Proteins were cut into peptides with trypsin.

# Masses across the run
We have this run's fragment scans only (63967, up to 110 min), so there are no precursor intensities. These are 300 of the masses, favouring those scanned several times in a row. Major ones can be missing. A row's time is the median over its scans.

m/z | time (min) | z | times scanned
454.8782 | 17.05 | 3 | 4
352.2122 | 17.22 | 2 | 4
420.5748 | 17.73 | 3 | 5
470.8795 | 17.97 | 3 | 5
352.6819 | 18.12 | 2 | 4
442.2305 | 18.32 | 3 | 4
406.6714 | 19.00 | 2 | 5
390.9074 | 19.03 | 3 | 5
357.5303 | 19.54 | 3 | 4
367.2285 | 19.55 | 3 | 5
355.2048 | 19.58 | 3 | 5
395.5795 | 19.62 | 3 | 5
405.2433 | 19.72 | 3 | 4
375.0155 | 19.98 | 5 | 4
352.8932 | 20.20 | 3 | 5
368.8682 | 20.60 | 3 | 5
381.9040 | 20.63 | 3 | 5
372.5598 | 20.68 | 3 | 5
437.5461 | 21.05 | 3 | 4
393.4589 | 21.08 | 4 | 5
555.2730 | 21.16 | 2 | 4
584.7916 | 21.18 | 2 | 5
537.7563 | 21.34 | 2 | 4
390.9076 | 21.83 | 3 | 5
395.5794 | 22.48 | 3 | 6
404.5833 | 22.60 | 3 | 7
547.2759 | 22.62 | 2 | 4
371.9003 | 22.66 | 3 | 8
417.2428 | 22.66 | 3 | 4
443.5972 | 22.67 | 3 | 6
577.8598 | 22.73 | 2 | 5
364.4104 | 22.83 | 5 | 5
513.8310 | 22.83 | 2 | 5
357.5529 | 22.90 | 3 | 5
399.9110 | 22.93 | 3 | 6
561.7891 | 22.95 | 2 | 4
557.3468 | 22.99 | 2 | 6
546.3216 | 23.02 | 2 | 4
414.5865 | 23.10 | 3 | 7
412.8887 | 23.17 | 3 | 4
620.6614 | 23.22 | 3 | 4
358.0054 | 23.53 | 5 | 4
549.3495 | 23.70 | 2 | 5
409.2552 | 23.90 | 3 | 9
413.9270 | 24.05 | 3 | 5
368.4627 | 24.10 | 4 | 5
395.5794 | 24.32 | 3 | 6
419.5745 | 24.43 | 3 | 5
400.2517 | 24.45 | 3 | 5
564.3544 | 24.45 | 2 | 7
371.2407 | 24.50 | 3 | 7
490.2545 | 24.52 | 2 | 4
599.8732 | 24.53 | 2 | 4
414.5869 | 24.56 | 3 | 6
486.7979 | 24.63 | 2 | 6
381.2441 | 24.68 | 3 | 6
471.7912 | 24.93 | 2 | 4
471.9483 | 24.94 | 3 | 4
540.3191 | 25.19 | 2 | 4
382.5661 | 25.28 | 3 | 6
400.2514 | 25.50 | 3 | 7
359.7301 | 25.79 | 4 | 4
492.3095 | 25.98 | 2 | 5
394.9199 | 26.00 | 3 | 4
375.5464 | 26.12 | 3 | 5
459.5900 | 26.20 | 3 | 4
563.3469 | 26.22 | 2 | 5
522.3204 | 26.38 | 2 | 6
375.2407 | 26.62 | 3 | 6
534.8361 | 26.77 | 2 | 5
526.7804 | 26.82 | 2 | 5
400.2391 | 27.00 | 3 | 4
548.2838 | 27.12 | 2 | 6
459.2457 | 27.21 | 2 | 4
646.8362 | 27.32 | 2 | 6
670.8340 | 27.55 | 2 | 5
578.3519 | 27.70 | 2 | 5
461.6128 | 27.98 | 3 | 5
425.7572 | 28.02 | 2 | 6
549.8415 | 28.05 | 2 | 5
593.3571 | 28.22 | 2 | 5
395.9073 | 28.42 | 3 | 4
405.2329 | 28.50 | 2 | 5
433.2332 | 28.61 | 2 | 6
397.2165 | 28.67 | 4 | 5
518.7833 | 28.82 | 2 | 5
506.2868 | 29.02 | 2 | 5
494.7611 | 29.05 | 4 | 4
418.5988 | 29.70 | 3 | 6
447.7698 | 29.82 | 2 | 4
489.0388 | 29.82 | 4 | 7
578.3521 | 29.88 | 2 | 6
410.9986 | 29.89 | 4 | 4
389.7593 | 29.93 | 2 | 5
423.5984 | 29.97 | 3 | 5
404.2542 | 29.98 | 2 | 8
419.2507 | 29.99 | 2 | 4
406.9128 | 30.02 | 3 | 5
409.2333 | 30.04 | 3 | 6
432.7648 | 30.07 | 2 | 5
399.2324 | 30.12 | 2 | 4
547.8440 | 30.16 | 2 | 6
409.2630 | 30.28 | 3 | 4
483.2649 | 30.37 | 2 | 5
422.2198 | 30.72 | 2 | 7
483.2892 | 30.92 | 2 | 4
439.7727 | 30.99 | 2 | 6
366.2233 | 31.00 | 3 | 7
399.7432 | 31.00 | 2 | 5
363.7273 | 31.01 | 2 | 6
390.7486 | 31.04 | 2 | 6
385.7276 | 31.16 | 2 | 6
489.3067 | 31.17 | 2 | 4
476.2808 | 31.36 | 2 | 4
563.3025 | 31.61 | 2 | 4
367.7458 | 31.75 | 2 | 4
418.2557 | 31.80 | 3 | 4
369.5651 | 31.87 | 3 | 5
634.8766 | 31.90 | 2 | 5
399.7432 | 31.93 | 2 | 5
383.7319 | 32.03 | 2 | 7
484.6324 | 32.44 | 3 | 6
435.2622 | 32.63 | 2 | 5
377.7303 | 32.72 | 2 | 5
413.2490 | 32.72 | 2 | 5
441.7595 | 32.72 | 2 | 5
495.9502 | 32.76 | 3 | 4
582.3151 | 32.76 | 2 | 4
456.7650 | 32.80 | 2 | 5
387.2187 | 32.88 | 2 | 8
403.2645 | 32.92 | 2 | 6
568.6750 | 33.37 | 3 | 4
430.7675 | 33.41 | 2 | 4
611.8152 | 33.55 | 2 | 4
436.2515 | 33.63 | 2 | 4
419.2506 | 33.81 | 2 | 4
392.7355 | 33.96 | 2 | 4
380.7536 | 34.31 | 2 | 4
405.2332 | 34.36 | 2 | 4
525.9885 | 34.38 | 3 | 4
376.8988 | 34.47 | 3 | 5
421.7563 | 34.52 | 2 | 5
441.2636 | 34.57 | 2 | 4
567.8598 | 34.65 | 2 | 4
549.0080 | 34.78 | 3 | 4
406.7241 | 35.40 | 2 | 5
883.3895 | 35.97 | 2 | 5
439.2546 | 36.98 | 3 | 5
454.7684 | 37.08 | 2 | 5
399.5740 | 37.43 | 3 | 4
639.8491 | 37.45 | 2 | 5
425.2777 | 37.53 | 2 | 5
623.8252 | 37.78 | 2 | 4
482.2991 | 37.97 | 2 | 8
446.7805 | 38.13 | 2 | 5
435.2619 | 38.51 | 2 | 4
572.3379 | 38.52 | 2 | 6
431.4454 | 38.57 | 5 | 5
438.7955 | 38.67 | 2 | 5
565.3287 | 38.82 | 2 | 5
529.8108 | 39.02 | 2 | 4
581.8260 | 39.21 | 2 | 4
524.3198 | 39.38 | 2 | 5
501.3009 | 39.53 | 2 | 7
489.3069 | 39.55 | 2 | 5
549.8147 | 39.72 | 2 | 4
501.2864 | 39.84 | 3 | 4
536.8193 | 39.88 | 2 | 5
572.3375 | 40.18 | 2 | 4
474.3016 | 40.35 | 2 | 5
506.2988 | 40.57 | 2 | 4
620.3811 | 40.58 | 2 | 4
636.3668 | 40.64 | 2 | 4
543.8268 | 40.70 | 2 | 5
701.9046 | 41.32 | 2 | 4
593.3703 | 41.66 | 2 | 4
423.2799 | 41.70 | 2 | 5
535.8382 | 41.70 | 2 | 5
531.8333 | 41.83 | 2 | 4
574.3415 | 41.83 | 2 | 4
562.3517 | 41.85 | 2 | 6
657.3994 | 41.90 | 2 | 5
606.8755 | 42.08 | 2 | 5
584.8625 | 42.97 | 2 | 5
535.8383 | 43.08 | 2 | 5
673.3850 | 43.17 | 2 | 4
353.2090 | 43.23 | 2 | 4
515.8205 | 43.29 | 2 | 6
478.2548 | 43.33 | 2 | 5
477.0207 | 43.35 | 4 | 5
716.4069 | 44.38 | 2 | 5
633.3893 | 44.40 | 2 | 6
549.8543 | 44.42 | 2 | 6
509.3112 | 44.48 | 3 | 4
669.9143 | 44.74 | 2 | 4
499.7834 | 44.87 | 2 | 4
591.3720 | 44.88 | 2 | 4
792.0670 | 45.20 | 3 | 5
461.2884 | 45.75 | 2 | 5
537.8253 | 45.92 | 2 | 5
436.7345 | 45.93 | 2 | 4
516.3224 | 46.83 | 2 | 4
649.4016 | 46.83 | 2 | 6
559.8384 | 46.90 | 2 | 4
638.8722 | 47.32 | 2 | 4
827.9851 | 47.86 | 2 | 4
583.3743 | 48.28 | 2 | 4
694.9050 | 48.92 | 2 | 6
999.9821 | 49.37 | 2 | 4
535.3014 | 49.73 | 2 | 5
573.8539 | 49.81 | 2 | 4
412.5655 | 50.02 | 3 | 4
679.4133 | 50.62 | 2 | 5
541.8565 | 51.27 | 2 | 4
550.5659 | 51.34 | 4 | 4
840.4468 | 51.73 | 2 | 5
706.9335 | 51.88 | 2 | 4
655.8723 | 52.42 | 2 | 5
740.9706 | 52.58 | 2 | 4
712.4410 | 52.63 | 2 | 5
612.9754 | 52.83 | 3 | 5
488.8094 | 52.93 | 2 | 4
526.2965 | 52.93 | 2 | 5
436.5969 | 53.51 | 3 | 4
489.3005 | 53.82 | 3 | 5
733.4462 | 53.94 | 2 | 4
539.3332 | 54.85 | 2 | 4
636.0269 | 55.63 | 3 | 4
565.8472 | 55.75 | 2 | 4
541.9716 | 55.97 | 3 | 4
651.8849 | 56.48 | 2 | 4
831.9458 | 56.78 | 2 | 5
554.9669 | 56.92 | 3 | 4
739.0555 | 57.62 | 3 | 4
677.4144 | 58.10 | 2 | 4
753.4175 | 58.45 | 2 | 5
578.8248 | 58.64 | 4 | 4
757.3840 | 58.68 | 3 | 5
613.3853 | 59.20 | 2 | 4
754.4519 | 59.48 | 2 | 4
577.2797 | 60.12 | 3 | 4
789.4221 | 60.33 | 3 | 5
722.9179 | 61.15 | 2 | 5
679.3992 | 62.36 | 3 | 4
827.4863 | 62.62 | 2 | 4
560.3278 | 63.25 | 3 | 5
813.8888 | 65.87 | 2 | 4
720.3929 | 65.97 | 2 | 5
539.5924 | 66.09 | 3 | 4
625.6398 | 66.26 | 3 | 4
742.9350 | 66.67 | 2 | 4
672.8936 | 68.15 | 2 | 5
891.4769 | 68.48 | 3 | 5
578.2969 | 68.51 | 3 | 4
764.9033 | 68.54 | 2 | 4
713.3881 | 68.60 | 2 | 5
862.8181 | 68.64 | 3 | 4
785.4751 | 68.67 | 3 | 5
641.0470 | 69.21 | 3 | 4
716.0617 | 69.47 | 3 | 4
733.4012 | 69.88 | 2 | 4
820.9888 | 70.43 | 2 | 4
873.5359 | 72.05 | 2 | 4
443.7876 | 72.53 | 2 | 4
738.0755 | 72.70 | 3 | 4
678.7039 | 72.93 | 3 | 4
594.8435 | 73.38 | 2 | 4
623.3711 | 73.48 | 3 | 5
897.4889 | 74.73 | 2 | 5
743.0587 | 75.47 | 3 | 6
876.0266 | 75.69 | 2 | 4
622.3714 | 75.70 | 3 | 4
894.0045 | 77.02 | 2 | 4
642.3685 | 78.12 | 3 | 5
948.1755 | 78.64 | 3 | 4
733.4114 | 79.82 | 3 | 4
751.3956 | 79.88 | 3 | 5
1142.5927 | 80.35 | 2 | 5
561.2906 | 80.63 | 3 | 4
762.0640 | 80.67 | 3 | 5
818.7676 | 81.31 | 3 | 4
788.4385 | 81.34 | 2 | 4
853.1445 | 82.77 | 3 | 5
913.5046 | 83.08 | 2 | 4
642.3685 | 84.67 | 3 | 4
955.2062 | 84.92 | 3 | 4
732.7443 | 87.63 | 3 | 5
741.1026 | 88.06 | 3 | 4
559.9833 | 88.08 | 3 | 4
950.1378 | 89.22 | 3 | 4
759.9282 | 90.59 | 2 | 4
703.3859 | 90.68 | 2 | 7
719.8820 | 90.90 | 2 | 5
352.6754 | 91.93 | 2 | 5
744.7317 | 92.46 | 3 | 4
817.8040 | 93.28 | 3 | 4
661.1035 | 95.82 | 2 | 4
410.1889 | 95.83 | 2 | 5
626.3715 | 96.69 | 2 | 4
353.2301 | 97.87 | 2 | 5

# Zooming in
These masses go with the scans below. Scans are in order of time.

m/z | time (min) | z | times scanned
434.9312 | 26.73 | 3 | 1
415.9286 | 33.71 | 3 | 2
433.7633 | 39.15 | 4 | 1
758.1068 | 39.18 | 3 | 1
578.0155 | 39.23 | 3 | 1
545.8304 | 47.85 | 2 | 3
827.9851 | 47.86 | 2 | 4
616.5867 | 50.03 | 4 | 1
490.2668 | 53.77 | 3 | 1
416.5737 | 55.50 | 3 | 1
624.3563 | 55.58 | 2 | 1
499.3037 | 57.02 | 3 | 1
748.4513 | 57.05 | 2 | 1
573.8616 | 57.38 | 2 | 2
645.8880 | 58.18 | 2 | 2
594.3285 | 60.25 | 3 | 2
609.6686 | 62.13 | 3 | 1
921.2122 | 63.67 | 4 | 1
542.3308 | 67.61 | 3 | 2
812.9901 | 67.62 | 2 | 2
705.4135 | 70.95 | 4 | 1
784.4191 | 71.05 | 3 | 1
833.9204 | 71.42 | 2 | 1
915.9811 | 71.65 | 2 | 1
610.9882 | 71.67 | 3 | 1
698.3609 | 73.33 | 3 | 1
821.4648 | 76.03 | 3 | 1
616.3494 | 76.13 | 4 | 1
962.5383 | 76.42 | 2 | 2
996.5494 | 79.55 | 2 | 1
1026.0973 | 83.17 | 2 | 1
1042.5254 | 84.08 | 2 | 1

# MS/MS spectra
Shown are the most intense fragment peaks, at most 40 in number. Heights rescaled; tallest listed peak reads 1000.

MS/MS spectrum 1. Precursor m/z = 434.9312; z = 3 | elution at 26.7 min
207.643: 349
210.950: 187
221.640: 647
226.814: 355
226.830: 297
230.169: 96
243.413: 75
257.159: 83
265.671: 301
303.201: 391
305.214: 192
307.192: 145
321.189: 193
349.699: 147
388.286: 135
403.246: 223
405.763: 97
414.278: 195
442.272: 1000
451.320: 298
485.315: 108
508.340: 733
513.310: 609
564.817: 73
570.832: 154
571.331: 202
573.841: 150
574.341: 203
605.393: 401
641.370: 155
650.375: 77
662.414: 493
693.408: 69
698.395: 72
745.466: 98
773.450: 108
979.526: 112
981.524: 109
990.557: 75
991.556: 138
Identified fragments: 221.64 [b1^2], 257.16 [b2^2], 303.20 [y3^2], 305.21 [whole tag], 321.19 [b3^2], 349.70 [b4^2], 414.28 [a1], 442.27 [b1], 451.32 [y1], 485.32 [a2], 508.34 [y2], 513.31 [b2], 605.39 [y3], 641.37 [b3], 662.41 [y4], 698.40 [b4], 773.45 [y5-NH3]
Assignment: [+304.2071]-HAQGPGK[+304.2071]
ID confidence: 0.99

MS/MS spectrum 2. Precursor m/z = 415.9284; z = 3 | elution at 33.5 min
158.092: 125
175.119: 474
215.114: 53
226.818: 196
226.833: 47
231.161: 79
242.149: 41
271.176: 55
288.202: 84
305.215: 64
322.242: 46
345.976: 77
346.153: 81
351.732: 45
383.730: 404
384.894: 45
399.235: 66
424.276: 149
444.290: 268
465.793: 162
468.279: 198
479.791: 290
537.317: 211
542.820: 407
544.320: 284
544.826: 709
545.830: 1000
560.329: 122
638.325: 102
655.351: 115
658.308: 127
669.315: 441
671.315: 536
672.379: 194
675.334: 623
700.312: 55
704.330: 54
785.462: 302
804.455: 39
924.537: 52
Identified fragments: 158.09 [y1-NH3], 175.12 [y1], 231.16 [b1^2], 271.18 [y2-NH3], 288.20 [y2], 305.22 [whole tag], 351.73 [b3^2], 399.24 [y3-NH3], 479.79 [b5^2], 544.32 [y4], 655.35 [y5-NH3], 672.38 [y5], 785.46 [y6]
Assignment: [+304.2071]-RLQQQLR
ID confidence: 0.95

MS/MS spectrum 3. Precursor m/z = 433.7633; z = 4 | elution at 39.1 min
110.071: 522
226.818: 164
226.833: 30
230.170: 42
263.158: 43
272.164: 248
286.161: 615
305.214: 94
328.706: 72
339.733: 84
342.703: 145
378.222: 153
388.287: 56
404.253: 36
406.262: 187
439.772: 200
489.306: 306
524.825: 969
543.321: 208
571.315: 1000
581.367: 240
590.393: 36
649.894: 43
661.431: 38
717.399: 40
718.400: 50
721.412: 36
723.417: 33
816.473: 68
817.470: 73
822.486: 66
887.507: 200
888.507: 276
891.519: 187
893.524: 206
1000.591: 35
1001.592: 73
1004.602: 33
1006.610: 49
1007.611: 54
Identified fragments: 110.07 [imm. H], 286.16 [b2^2], 305.21 [whole tag], 339.73 [y3^2], 342.70 [b3^2], 378.22 [b4^2], 404.25 [y4^2], 406.26 [a1], 439.77 [y5^2], 489.31 [y6^2], 524.83 [y7^2], 543.32 [a2], 571.32 [b2], 581.37 [y8^2], 590.39 [y2-NH3], 649.89 [y9^2], 661.43 [y3-NH3]
Assignment: [+304.2071]-EHIAVAEAK[+304.2071]R
ID confidence: 0.99

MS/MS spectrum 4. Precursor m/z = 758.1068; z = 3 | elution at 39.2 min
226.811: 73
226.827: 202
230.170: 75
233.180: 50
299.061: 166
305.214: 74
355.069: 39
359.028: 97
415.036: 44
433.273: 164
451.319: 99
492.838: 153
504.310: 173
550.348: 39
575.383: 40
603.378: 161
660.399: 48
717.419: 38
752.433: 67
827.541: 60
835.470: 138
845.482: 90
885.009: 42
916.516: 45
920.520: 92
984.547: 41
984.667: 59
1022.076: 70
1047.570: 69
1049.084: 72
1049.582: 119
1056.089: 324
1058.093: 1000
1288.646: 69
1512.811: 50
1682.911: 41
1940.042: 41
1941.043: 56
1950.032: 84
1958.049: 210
Identified fragments: 305.21 [whole tag], 433.27 [b1], 451.32 [y1], 492.84 [y3^2], 504.31 [b2], 550.35 [y4^2], 575.38 [a3], 603.38 [b3], 660.40 [b4], 717.42 [b5], 752.43 [p-NH3^3], 835.47 [y10^2], 845.48 [b6], 885.01 [y11^2], 916.52 [b7], 920.52 [y12^2], 984.67 [y3], 1288.65 [b10]
Assignment: [+304.2071]-QAVGGQAQEDTK[+304.2071]K[+304.2071]
ID confidence: 0.99

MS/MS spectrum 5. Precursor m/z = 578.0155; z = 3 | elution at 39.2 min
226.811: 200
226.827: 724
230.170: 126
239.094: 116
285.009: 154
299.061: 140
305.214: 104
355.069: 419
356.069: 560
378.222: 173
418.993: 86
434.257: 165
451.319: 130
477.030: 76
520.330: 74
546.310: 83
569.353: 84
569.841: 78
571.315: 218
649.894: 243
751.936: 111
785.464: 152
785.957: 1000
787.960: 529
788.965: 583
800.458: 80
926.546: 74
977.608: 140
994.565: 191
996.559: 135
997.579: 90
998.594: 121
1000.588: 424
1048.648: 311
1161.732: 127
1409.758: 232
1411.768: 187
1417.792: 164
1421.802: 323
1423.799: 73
The same neutral mass as scan 3, in a different charge state and at about the same time. The peaks in common include scan 3's b2, b4^2 and y9^2.
Identified fragments: 305.21 [whole tag], 378.22 [b4^2], 434.26 [b1], 571.32 [b2], 649.89 [y9^2], 977.61 [y6], 1048.65 [y7], 1161.73 [y8]
Assignment: [+304.2071]-EHIAVAEAK[+304.2071]R
ID confidence: 0.90

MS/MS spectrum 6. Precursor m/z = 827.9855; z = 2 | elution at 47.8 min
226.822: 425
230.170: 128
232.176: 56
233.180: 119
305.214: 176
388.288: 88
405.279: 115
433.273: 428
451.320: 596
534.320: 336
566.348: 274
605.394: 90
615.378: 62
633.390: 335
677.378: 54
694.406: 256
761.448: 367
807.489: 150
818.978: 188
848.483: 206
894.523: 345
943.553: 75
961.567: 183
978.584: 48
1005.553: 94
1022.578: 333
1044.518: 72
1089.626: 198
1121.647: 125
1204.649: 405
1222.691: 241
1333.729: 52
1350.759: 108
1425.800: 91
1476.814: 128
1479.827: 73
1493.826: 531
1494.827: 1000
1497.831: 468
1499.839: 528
Identified fragments: 305.21 [whole tag], 405.28 [a1], 433.27 [b1], 451.32 [y1], 534.32 [b2], 566.35 [y2], 605.39 [a3], 615.38 [b3-H2O], 633.39 [b3], 677.38 [y3-NH3], 694.41 [y3], 761.45 [b4], 807.49 [y4], 818.98 [p-H2O^2], 848.48 [b5], 894.52 [y5], 943.55 [b6-H2O], 961.57 [b6], 1005.55 [y6-NH3], 1022.58 [y6], 1089.63 [b7], 1121.65 [y7], 1204.65 [b8], 1222.69 [y8]
Assignment: [+304.2071]-QTVQSLQDK[+304.2071]
ID confidence: 0.99

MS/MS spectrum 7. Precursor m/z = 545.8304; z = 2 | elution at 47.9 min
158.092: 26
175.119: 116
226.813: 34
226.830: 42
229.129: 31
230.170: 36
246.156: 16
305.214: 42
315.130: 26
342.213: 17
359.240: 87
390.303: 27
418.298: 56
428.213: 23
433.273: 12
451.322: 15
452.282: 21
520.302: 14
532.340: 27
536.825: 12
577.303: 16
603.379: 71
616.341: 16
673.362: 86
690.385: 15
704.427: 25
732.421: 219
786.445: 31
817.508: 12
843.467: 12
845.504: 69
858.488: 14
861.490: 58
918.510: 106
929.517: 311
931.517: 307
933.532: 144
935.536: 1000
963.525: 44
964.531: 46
Identified fragments: 158.09 [y1-NH3], 175.12 [y1], 229.13 [y2-NH3], 246.16 [y2], 305.21 [whole tag], 315.13 [internal GGAE], 342.21 [y3-NH3], 359.24 [y3], 390.30 [a1], 418.30 [b1], 532.34 [b3], 536.83 [p-H2O^2], 603.38 [b4], 616.34 [y6], 673.36 [y7], 704.43 [a5], 732.42 [b5], 817.51 [a6], 845.50 [b6]
Assignment: [+304.2071]-LGGAEIAR
ID confidence: 0.99

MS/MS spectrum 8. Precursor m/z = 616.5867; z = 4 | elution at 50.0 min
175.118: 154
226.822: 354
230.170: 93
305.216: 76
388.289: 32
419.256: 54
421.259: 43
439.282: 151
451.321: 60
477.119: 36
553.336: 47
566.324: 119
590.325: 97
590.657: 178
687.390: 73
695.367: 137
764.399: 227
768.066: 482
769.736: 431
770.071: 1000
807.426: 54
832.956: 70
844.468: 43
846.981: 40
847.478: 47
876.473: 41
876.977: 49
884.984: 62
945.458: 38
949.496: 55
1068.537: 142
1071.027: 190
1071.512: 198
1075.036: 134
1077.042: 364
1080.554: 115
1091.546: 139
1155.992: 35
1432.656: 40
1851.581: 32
Identified fragments: 175.12 [y1], 305.22 [whole tag], 419.26 [b2], 421.26 [y8^3], 439.28 [y5^2], 553.34 [y7^2], 566.32 [b3], 590.33 [y12^3], 590.66 [y12^3 isotope], 687.39 [y9-NH3^2], 695.37 [b4], 832.96 [y11-NH3^2], 876.47 [y12-NH3^2], 876.98 [y12-NH3^2 isotope], 884.98 [y12^2], 945.46 [b6], 949.50 [y13^2]
Assignment: [+304.2071]-GGFESYQERVEGNK[+304.2071]VR
ID confidence: 0.99

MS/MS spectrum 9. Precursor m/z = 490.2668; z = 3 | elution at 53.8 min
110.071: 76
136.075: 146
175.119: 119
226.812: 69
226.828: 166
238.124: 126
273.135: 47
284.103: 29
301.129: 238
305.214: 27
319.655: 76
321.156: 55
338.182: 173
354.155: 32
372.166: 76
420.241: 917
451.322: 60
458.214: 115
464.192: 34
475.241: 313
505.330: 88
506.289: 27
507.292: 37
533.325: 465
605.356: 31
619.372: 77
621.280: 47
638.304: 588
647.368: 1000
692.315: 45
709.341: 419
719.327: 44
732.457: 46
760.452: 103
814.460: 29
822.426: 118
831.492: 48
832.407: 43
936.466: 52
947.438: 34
Identified fragments: 110.07 [imm. H], 136.08 [imm. Y], 175.12 [y1], 238.12 [y3^2], 273.14 [internal YH-CO], 301.13 [internal YH], 305.21 [whole tag], 319.66 [y4^2], 321.16 [y2-NH3], 338.18 [y2], 372.17 [internal AYH], 420.24 [b1], 458.21 [y3-NH3], 464.19 [internal YHY], 475.24 [y3], 505.33 [a2], 533.33 [b2], 619.37 [a3], 621.28 [y4-NH3], 638.30 [y4], 647.37 [b3], 692.32 [y5-NH3], 709.34 [y5], 732.46 [a4], 760.45 [b4], 814.46 [b5-NH3], 822.43 [y6], 831.49 [b5], 936.47 [y7]
Assignment: [+304.2071]-DINLAYHYR
ID confidence: 0.95

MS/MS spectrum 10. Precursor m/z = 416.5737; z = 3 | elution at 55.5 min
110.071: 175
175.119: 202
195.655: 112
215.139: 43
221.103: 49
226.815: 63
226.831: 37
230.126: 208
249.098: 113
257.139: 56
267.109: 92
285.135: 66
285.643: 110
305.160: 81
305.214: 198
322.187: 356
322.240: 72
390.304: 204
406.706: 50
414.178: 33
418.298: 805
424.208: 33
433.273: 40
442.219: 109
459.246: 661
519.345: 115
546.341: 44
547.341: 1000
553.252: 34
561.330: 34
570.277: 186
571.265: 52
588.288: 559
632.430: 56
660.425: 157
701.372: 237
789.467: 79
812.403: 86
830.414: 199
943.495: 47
Identified fragments: 110.07 [imm. H], 175.12 [y1], 230.13 [y3^2], 249.10 [internal EH-H2O], 257.14 [internal HF-CO], 267.11 [internal EH], 285.14 [internal HF], 285.64 [y4-H2O^2], 305.16 [y2-NH3], 305.21 [whole tag], 322.19 [y2], 390.30 [a1], 406.71 [y6-H2O^2], 414.18 [internal EHF], 418.30 [b1], 442.22 [y3-NH3], 459.25 [y3], 519.35 [a2], 547.34 [b2], 570.28 [y4-H2O], 571.27 [y4-NH3], 588.29 [y4], 632.43 [a3], 660.43 [b3], 701.37 [y5], 789.47 [b4], 812.40 [y6-H2O], 830.41 [y6]
Assignment: [+304.2071]-IEIEHFR
ID confidence: 0.99

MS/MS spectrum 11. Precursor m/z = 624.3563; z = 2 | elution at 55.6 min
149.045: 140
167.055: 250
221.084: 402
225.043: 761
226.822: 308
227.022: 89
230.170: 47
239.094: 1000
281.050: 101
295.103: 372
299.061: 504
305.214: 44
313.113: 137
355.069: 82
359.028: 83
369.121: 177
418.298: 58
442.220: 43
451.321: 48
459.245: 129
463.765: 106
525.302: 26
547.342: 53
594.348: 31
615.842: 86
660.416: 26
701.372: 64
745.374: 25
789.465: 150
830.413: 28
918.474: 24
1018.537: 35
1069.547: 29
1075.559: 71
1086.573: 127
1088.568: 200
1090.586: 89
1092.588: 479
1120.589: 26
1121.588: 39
The same neutral mass as scan 10, at another charge and at about the same time. Recurring here: scan 10's b1, b2, b3, b4, y3, y5 and y6.
Identified fragments: 305.21 [whole tag], 418.30 [b1], 442.22 [y3-NH3], 459.25 [y3], 463.77 [b5^2], 547.34 [b2], 615.84 [p-NH3^2], 660.42 [b3], 701.37 [y5], 789.47 [b4], 830.41 [y6]
Assignment: [+304.2071]-IEIEHFR
ID confidence: 0.90

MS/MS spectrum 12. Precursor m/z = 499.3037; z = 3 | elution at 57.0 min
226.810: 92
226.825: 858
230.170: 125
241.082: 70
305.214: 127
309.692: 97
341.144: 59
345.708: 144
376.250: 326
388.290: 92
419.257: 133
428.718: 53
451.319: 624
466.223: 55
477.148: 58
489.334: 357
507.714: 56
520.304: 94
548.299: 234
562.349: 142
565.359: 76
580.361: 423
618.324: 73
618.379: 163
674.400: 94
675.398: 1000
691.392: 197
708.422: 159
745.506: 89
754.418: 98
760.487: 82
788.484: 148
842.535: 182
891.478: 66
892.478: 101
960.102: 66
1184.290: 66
Identified fragments: 305.21 [whole tag], 345.71 [y3-H2O^2], 376.25 [b1], 451.32 [y1], 489.33 [b2], 562.35 [y2-H2O], 580.36 [y2], 618.38 [b3], 675.40 [b4], 691.39 [y3-NH3], 708.42 [y3], 760.49 [a5], 788.48 [b5]
Assignment: [+304.2071]-AIEGLQEK[+304.2071]
ID confidence: 0.99

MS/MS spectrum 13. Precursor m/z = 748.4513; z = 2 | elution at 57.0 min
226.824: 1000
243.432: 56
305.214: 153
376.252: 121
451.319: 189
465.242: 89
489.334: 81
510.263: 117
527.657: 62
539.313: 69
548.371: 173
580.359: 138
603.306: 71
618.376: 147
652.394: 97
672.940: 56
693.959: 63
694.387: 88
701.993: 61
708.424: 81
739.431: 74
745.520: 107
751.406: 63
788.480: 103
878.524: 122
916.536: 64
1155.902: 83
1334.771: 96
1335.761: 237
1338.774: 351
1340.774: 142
The same neutral mass as scan 12, in a different charge state and at about the same time. Recurring here: that scan's b1, b2, b3, b5, y1, y2 and y3.
Identified fragments: 305.21 [whole tag], 376.25 [b1], 451.32 [y1], 489.33 [b2], 580.36 [y2], 618.38 [b3], 708.42 [y3], 788.48 [b5], 878.52 [y5], 916.54 [b6]
Assignment: [+304.2071]-AIEGLQEK[+304.2071]
ID confidence: 0.99

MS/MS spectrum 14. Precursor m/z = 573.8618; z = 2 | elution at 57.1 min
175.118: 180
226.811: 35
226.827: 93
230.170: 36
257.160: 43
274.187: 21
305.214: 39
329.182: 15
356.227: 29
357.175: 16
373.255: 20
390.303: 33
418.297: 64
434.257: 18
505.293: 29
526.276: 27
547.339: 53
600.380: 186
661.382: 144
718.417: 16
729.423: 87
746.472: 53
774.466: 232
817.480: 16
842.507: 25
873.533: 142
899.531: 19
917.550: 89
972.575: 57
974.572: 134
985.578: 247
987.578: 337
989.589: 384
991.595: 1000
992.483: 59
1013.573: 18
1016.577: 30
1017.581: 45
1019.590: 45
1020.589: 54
Identified fragments: 175.12 [y1], 257.16 [y2-NH3], 274.19 [y2], 305.21 [whole tag], 356.23 [y3-NH3], 357.18 [internal EGGI], 373.26 [y3], 390.30 [a1], 418.30 [b1], 547.34 [b2], 600.38 [y6], 661.38 [b4], 729.42 [y7], 746.47 [a5], 774.47 [b5], 873.53 [b6]
Assignment: [+304.2071]-IEGGIVVR
ID confidence: 0.99

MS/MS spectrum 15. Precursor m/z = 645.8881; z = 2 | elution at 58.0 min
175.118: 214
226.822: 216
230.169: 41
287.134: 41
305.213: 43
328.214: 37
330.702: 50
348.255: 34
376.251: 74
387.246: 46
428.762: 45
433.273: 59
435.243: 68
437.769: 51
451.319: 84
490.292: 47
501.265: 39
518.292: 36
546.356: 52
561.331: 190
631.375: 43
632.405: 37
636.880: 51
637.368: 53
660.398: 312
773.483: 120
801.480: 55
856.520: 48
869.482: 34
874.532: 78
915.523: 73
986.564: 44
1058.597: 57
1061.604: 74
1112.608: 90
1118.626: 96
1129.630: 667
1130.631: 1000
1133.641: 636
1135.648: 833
Identified fragments: 175.12 [y1], 287.13 [y2-NH3], 305.21 [whole tag], 348.26 [a1], 376.25 [b1], 490.29 [b2], 501.27 [y4-NH3], 518.29 [y4], 561.33 [b3], 631.38 [y5], 632.41 [a4], 636.88 [p-H2O^2], 637.37 [p-NH3^2], 660.40 [b4], 773.48 [b5], 801.48 [y7], 856.52 [b6-H2O], 874.53 [b6], 915.52 [y8]
Assignment: [+304.2071]-ANAVITLER
ID confidence: 0.99

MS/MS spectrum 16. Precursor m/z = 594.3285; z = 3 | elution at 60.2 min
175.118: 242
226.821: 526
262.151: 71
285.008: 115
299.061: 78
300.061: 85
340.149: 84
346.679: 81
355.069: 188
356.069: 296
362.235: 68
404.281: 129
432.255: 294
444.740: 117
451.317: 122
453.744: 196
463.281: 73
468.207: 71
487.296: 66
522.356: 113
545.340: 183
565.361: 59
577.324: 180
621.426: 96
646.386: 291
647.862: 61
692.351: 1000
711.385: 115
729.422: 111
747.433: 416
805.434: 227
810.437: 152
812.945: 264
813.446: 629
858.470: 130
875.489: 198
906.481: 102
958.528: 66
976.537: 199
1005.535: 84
Identified fragments: 175.12 [y1], 262.15 [y2], 362.24 [b1], 432.26 [y4], 463.28 [b2], 545.34 [y5], 577.32 [b3], 646.39 [y6], 692.35 [b4], 729.42 [y7-H2O], 747.43 [y7], 805.43 [b5], 858.47 [y8-NH3], 875.49 [y8], 906.48 [b6], 958.53 [y9-H2O], 976.54 [y9]
Assignment: [+304.2071]-GTNDLTQTTLGLSR
ID confidence: 0.99

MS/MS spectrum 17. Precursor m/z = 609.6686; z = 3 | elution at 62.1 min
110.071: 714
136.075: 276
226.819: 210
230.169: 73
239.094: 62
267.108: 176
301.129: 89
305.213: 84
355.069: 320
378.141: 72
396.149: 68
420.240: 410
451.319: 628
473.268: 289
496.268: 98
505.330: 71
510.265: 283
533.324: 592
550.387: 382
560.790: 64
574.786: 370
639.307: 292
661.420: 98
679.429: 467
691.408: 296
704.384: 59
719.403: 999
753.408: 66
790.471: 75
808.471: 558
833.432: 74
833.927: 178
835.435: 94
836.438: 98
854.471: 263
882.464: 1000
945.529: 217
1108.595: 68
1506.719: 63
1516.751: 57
Identified fragments: 110.07 [imm. H], 136.08 [imm. Y], 267.11 [internal HE], 301.13 [internal YH], 305.21 [whole tag], 378.14 [internal HEE-H2O], 396.15 [internal HEE], 420.24 [b1], 451.32 [y1], 473.27 [y5^2], 505.33 [a2], 510.27 [b5^2], 533.32 [b2], 550.39 [y2], 574.79 [b6^2], 639.31 [b7^2], 661.42 [y3-H2O], 679.43 [y3], 691.41 [a3], 704.38 [y8^2], 719.40 [b3], 808.47 [y4], 854.47 [a4], 882.46 [b4], 945.53 [y5], 1108.60 [y6]
Assignment: [+304.2071]-DLWYHEEVK[+304.2071]
ID confidence: 0.99

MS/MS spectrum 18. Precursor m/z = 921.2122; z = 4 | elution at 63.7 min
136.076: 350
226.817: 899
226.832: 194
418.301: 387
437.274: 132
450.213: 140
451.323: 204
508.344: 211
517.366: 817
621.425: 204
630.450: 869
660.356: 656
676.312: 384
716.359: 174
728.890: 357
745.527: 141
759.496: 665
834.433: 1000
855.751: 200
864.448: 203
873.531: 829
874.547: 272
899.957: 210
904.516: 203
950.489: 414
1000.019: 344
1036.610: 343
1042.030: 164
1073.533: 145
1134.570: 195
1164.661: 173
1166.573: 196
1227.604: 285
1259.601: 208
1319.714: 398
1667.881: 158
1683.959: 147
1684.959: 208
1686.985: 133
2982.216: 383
Identified fragments: 136.08 [imm. Y], 418.30 [b1], 450.21 [y4], 517.37 [b2], 630.45 [b3], 660.36 [y9^2], 676.31 [y6], 728.89 [y10^2], 759.50 [b4], 834.43 [y12^2], 873.53 [b5], 899.96 [y13^2], 950.49 [y14^2], 1000.02 [y15^2], 1036.61 [b6], 1073.53 [y16^2], 1134.57 [y18-CH4SO^2], 1164.66 [b7], 1166.57 [y18^2], 1227.60 [y20-CH4SO^2], 1259.60 [y20^2], 1319.71 [y9], 1667.88 [y12]
Assignment: [+304.2071]-LVIENYQGEGEM[+15.9949]VTMPNHPNK[+304.2071]PEMGSR
ID confidence: 0.99

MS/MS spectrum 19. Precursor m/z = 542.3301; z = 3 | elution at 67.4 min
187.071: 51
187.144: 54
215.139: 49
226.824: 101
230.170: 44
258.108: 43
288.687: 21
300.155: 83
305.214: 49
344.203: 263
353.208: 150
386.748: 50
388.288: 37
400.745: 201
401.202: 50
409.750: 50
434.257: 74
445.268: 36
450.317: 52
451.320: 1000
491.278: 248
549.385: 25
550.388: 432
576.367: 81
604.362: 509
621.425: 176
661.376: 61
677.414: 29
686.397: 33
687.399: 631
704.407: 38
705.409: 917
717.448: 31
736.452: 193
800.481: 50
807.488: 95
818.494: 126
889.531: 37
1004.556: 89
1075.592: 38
Identified fragments: 187.07 [internal AD], 187.14 [internal IT-CO], 215.14 [internal IT], 258.11 [internal ADA], 300.16 [internal IAD], 305.21 [whole tag], 401.20 [internal TIAD], 434.26 [b1], 451.32 [y1], 491.28 [b2], 550.39 [y2], 576.37 [a3], 604.36 [b3], 621.43 [y3], 677.41 [a4], 687.40 [b4-H2O], 705.41 [b4], 736.45 [y4], 800.48 [b5-H2O], 807.49 [y5], 818.49 [b5], 889.53 [b6], 1004.56 [b7], 1075.59 [b8]
Assignment: [+304.2071]-EGITIADAVK[+304.2071]
ID confidence: 0.95

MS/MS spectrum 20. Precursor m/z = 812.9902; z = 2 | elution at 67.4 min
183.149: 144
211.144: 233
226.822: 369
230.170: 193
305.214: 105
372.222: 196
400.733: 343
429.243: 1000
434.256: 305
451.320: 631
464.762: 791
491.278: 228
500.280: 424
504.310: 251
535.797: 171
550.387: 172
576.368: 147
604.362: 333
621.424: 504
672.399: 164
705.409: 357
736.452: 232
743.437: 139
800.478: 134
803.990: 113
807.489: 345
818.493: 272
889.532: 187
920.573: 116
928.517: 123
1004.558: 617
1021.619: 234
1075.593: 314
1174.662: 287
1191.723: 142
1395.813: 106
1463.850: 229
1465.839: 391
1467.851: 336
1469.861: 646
The same neutral mass as scan 19, at another charge and at about the same time. Recurring here: that scan's b6, b7, b8, y1, y2, y3, y4 and y5.
Identified fragments: 305.21 [whole tag], 434.26 [b1], 451.32 [y1], 491.28 [b2], 550.39 [y2], 576.37 [a3], 604.36 [b3], 621.42 [y3], 705.41 [b4], 736.45 [y4], 800.48 [b5-H2O], 803.99 [p-H2O^2], 807.49 [y5], 818.49 [b5], 889.53 [b6], 920.57 [y6], 1004.56 [b7], 1021.62 [y7], 1075.59 [b8], 1174.66 [b9], 1191.72 [y9]
Assignment: [+304.2071]-EGITIADAVK[+304.2071]
ID confidence: 0.99

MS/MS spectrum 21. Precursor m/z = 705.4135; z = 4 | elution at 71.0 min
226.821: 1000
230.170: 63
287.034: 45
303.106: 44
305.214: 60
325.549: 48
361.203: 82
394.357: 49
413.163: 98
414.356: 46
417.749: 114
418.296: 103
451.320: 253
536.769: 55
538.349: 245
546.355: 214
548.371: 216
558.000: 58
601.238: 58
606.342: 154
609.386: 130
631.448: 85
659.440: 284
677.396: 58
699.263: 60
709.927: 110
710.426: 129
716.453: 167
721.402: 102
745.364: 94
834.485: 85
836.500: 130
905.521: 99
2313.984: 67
Identified fragments: 305.21 [whole tag], 451.32 [y1], 548.37 [y2], 558.00 [y10^3], 709.93 [y7^2], 710.43 [y7^2 isotope], 721.40 [b4], 834.49 [b5], 836.50 [y10^2], 905.52 [b6]
Assignment: [+304.2071]-TSEVLALEPGVPEK[+304.2071]PDPK[+304.2071]
ID confidence: 0.90

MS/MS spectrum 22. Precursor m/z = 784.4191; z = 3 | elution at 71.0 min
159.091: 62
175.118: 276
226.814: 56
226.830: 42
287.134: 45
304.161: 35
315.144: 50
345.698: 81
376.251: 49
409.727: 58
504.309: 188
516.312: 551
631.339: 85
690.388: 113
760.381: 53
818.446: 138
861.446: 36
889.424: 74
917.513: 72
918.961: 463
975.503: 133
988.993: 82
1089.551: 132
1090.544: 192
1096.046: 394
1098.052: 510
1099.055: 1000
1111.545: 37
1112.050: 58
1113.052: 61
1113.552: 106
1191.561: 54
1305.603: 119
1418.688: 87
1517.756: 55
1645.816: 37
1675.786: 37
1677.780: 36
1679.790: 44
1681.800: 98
Identified fragments: 159.09 [imm. W], 175.12 [y1], 287.13 [y2-NH3], 304.16 [y2], 315.14 [internal GAW], 376.25 [b1], 504.31 [b3], 516.31 [y4], 690.39 [b4], 818.45 [b5], 861.45 [b12^2], 917.51 [b6]
Assignment: [+304.2071]-AGAWQVINYREENLVER
ID confidence: 0.99

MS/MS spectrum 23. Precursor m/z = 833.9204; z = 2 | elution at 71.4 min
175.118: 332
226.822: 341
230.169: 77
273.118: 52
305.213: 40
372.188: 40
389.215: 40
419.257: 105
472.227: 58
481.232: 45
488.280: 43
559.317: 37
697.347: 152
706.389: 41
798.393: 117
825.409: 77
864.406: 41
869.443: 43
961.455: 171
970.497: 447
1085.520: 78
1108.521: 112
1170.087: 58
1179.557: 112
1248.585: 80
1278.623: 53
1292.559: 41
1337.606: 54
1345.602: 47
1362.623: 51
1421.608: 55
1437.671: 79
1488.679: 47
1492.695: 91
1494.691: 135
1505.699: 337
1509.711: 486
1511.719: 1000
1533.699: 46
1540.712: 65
Identified fragments: 175.12 [y1], 273.12 [y2-NH3], 305.21 [whole tag], 372.19 [y3-NH3], 389.22 [y3], 419.26 [b1], 488.28 [y4], 559.32 [y5], 697.35 [b3], 706.39 [y6], 798.39 [b4], 825.41 [p-NH3^2], 869.44 [y7], 961.46 [b5], 970.50 [y8], 1085.52 [y9], 1108.52 [b6], 1179.56 [b7], 1248.59 [y10], 1278.62 [b8]
Assignment: [+304.2071]-NYDTYFAVVDR
ID confidence: 0.99

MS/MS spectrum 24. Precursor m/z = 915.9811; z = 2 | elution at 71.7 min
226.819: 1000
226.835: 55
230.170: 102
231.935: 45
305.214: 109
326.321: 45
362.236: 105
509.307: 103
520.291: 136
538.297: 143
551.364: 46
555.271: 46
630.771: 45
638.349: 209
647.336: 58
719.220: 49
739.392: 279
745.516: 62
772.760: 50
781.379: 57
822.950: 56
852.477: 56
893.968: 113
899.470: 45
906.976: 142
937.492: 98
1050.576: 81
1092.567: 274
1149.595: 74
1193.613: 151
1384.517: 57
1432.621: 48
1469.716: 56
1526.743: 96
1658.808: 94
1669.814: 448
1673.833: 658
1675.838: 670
Identified fragments: 305.21 [whole tag], 362.24 [b1], 509.31 [b2], 520.29 [y4-H2O], 538.30 [y4], 638.35 [b3], 739.39 [b4], 781.38 [y6], 906.98 [p-H2O^2], 937.49 [b6], 1050.58 [b7], 1092.57 [y9], 1193.61 [y10], 1469.72 [y12]
Assignment: [+304.2071]-GFETPTINELSYR
ID confidence: 0.99

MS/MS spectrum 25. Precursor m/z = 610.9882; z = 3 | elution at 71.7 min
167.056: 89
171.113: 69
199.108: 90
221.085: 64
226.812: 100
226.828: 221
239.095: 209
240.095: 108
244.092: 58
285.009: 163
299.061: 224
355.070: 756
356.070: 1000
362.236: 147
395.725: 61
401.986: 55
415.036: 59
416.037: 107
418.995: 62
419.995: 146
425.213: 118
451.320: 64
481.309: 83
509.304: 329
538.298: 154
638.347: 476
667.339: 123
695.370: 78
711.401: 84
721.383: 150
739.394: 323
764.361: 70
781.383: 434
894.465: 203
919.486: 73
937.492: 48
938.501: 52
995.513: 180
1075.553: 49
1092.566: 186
The same neutral mass as scan 24, at another charge and at about the same time. The peaks in common include scan 24's b1, b2, b3, b4, b6, y4, y6 and y9.
Identified fragments: 171.11 [internal TP-CO], 199.11 [internal TP], 244.09 [internal NE], 362.24 [b1], 425.21 [y3], 481.31 [a2], 509.30 [b2], 538.30 [y4], 638.35 [b3], 667.34 [y5], 711.40 [a4], 721.38 [b4-H2O], 739.39 [b4], 764.36 [y6-NH3], 781.38 [y6], 894.47 [y7], 919.49 [b6-H2O], 937.49 [b6], 938.50 [b6 isotope], 995.51 [y8], 1092.57 [y9]
Assignment: [+304.2071]-GFETPTINELSYR
ID confidence: 0.99

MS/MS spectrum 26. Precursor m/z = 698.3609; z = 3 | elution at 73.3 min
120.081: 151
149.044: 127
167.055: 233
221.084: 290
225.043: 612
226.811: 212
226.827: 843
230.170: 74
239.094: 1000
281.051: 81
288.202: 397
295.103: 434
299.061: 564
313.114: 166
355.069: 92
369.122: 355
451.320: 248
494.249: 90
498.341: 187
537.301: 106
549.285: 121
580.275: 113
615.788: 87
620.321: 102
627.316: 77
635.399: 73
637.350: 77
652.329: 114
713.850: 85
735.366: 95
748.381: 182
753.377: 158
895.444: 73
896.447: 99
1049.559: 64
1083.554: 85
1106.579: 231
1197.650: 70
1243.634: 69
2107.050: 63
Identified fragments: 120.08 [imm. F], 288.20 [y2], 494.25 [b6^2], 537.30 [b2], 580.28 [b8^2], 615.79 [b9^2], 652.33 [b3], 713.85 [b11-H2O^2], 735.37 [b4-H2O], 753.38 [b4], 1049.56 [y9], 1106.58 [y10], 1243.63 [y11]
Assignment: [+304.2071]-TMN[+0.9840]TPHGDAITVFDLR
ID confidence: 0.99

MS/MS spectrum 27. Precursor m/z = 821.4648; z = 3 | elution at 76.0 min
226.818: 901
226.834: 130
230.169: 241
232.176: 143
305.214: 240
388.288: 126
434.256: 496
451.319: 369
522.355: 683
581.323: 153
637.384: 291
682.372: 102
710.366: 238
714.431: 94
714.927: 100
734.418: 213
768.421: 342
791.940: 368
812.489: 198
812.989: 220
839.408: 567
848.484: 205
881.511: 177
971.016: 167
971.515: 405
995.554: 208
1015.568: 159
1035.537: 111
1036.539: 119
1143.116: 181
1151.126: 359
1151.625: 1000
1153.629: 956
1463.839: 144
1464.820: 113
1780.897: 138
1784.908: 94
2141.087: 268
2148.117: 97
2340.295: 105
Identified fragments: 305.21 [whole tag], 434.26 [b1], 451.32 [y1], 522.36 [y2], 581.32 [b2], 637.38 [y3], 682.37 [a3], 710.37 [b3], 714.43 [y7^2], 714.93 [y7^2 isotope], 734.42 [b7^2], 768.42 [y4], 812.49 [y9^2], 812.99 [y9^2 isotope], 839.41 [b4], 881.51 [y5], 971.02 [b11^2], 995.55 [y6], 1035.54 [b6], 1036.54 [b6 isotope]
Assignment: [+304.2071]-EFEEPVK[+304.2071]NLMDAK[+304.2071]
ID confidence: 0.99

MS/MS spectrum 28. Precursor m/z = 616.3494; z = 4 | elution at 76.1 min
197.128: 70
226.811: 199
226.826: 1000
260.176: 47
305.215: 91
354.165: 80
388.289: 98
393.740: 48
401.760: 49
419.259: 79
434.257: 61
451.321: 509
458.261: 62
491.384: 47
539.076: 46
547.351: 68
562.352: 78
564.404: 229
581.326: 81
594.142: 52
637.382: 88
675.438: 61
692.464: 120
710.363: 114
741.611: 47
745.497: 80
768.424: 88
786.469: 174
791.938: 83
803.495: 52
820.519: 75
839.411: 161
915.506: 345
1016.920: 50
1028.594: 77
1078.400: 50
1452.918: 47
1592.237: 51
The same neutral mass as scan 27, at another charge and at about the same time. Shared peaks include that scan's b1, b2, b3, b4, y1, y3 and y4.
Identified fragments: 305.22 [whole tag], 434.26 [b1], 451.32 [y1], 581.33 [b2], 637.38 [y3], 710.36 [b3], 768.42 [y4], 803.50 [y9-H2O^2], 839.41 [b4]
Assignment: [+304.2071]-EFEEPVK[+304.2071]NLMDAK[+304.2071]
ID confidence: 0.99

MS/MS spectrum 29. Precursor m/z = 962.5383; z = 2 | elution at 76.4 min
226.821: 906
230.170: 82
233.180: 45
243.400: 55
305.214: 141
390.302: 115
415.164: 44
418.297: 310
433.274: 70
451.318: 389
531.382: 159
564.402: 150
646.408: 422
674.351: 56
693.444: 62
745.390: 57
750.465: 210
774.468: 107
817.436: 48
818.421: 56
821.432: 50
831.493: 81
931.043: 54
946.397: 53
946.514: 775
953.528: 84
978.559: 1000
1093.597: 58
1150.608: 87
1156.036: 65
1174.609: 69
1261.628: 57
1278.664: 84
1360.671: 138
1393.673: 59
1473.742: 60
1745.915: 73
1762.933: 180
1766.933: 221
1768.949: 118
Identified fragments: 305.21 [whole tag], 390.30 [a1], 415.16 [internal PMGE], 418.30 [b1], 451.32 [y1], 531.38 [b2], 564.40 [y2], 646.41 [b3], 693.44 [y3], 750.47 [y4], 774.47 [b4], 831.49 [b5], 946.51 [b6], 953.53 [p-H2O^2], 978.56 [y6], 1150.61 [y8], 1174.61 [b8], 1261.63 [y9-NH3], 1278.66 [y9], 1360.67 [b10], 1473.74 [b11]
Assignment: [+304.2071]-LLDQGDPMGEIK[+304.2071]
ID confidence: 0.99

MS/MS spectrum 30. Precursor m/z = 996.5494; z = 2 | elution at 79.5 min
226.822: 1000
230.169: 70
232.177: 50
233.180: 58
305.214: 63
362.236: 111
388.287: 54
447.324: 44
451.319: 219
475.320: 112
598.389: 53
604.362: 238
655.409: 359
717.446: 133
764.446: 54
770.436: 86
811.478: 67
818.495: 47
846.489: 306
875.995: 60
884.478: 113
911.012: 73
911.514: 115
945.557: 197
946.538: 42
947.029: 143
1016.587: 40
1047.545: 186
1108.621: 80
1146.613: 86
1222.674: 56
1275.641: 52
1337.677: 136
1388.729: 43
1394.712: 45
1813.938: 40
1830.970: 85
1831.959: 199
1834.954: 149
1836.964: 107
Identified fragments: 305.21 [whole tag], 362.24 [b1], 447.32 [a2], 451.32 [y1], 475.32 [b2], 598.39 [y2], 604.36 [b3], 655.41 [y3], 717.45 [b4], 770.44 [y4], 818.50 [a5], 846.49 [b5], 884.48 [y5], 945.56 [b6], 1047.55 [y6], 1108.62 [b7], 1146.61 [y7], 1222.67 [b8], 1388.73 [y9], 1394.71 [b10]
Assignment: [+304.2071]-GLELEVYNDGFK[+304.2071]
ID confidence: 0.99

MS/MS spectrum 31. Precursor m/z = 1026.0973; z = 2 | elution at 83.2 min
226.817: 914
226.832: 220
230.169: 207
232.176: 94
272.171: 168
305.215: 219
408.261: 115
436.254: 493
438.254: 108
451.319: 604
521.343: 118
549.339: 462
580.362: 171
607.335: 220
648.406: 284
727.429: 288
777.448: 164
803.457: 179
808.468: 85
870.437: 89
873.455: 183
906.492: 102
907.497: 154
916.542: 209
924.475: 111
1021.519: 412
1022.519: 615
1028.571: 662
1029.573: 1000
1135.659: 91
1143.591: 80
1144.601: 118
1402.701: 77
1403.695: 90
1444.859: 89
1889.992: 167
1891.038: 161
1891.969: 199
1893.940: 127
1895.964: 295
Identified fragments: 305.22 [whole tag], 451.32 [y1], 607.34 [b3], 803.46 [b5], 808.47 [y4], 916.54 [b6], 1135.66 [y7], 1444.86 [y10]
Assignment: [+304.2071]-TSNPVIVLDEIDK[+304.2071]
ID confidence: 0.90
Likely co-fragmented peptide: [+304.2071]-MLVEEDPGFFEK[+304.2071], charge 2, m/z 1025.05; its peaks: 549.34 [b2], 580.36 [y2], 648.41 [b3], 727.43 [y3], 777.45 [b4], 906.49 [b5], 1021.52 [b6], 1028.57 [y6], 1143.59 [y7]

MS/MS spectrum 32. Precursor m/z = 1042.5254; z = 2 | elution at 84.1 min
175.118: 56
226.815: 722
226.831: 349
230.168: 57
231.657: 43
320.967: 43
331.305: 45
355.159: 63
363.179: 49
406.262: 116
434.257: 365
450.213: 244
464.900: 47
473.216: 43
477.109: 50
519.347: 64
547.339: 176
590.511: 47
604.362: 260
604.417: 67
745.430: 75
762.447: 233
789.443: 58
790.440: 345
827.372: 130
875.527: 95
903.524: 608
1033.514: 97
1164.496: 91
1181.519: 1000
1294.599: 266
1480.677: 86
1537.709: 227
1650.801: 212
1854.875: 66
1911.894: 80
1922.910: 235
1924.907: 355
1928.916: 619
Identified fragments: 175.12 [y1], 355.16 [internal PQE], 363.18 [y3], 406.26 [a1], 434.26 [b1], 450.21 [y4], 519.35 [a2], 547.34 [b2], 604.36 [b3], 762.45 [a4], 790.44 [b4], 827.37 [y7], 875.53 [a5], 903.52 [b5], 1033.51 [p-H2O^2], 1164.50 [y10-NH3], 1181.52 [y10], 1294.60 [y11], 1480.68 [y12], 1537.71 [y13], 1650.80 [y14]
Assignment: [+304.2071]-ELGWLPQETFESGMR
ID confidence: 0.99

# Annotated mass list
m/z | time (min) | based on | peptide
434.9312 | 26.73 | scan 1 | [+304.2071]-HAQGPGK[+304.2071]
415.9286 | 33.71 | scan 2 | [+304.2071]-RLQQQLR
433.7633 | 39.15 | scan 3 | [+304.2071]-EHIAVAEAK[+304.2071]R
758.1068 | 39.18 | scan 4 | [+304.2071]-QAVGGQAQEDTK[+304.2071]K[+304.2071]
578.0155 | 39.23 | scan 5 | [+304.2071]-EHIAVAEAK[+304.2071]R
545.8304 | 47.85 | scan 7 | [+304.2071]-LGGAEIAR
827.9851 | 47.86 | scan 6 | [+304.2071]-QTVQSLQDK[+304.2071]
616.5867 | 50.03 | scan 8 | [+304.2071]-GGFESYQERVEGNK[+304.2071]VR
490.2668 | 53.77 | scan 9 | [+304.2071]-DINLAYHYR
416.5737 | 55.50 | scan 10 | [+304.2071]-IEIEHFR
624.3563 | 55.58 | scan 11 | [+304.2071]-IEIEHFR
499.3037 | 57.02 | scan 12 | [+304.2071]-AIEGLQEK[+304.2071]
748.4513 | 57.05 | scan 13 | [+304.2071]-AIEGLQEK[+304.2071]
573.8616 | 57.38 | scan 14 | [+304.2071]-IEGGIVVR
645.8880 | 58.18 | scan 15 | [+304.2071]-ANAVITLER
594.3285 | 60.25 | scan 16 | [+304.2071]-GTNDLTQTTLGLSR
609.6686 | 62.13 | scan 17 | [+304.2071]-DLWYHEEVK[+304.2071]
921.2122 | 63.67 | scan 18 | [+304.2071]-LVIENYQGEGEM[+15.9949]VTMPNHPNK[+304.2071]PEMGSR
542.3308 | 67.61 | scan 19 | [+304.2071]-EGITIADAVK[+304.2071]
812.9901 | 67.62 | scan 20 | [+304.2071]-EGITIADAVK[+304.2071]
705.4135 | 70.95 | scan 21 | [+304.2071]-TSEVLALEPGVPEK[+304.2071]PDPK[+304.2071]
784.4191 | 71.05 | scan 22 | [+304.2071]-AGAWQVINYREENLVER
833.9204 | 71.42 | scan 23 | [+304.2071]-NYDTYFAVVDR
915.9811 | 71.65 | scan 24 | [+304.2071]-GFETPTINELSYR
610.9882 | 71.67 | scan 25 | [+304.2071]-GFETPTINELSYR
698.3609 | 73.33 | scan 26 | [+304.2071]-TMN[+0.9840]TPHGDAITVFDLR
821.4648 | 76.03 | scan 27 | [+304.2071]-EFEEPVK[+304.2071]NLMDAK[+304.2071]
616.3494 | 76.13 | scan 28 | [+304.2071]-EFEEPVK[+304.2071]NLMDAK[+304.2071]
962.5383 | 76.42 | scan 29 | [+304.2071]-LLDQGDPMGEIK[+304.2071]
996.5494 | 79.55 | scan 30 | [+304.2071]-GLELEVYNDGFK[+304.2071]
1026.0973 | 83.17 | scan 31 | [+304.2071]-TSNPVIVLDEIDK[+304.2071]
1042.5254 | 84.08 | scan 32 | [+304.2071]-ELGWLPQETFESGMR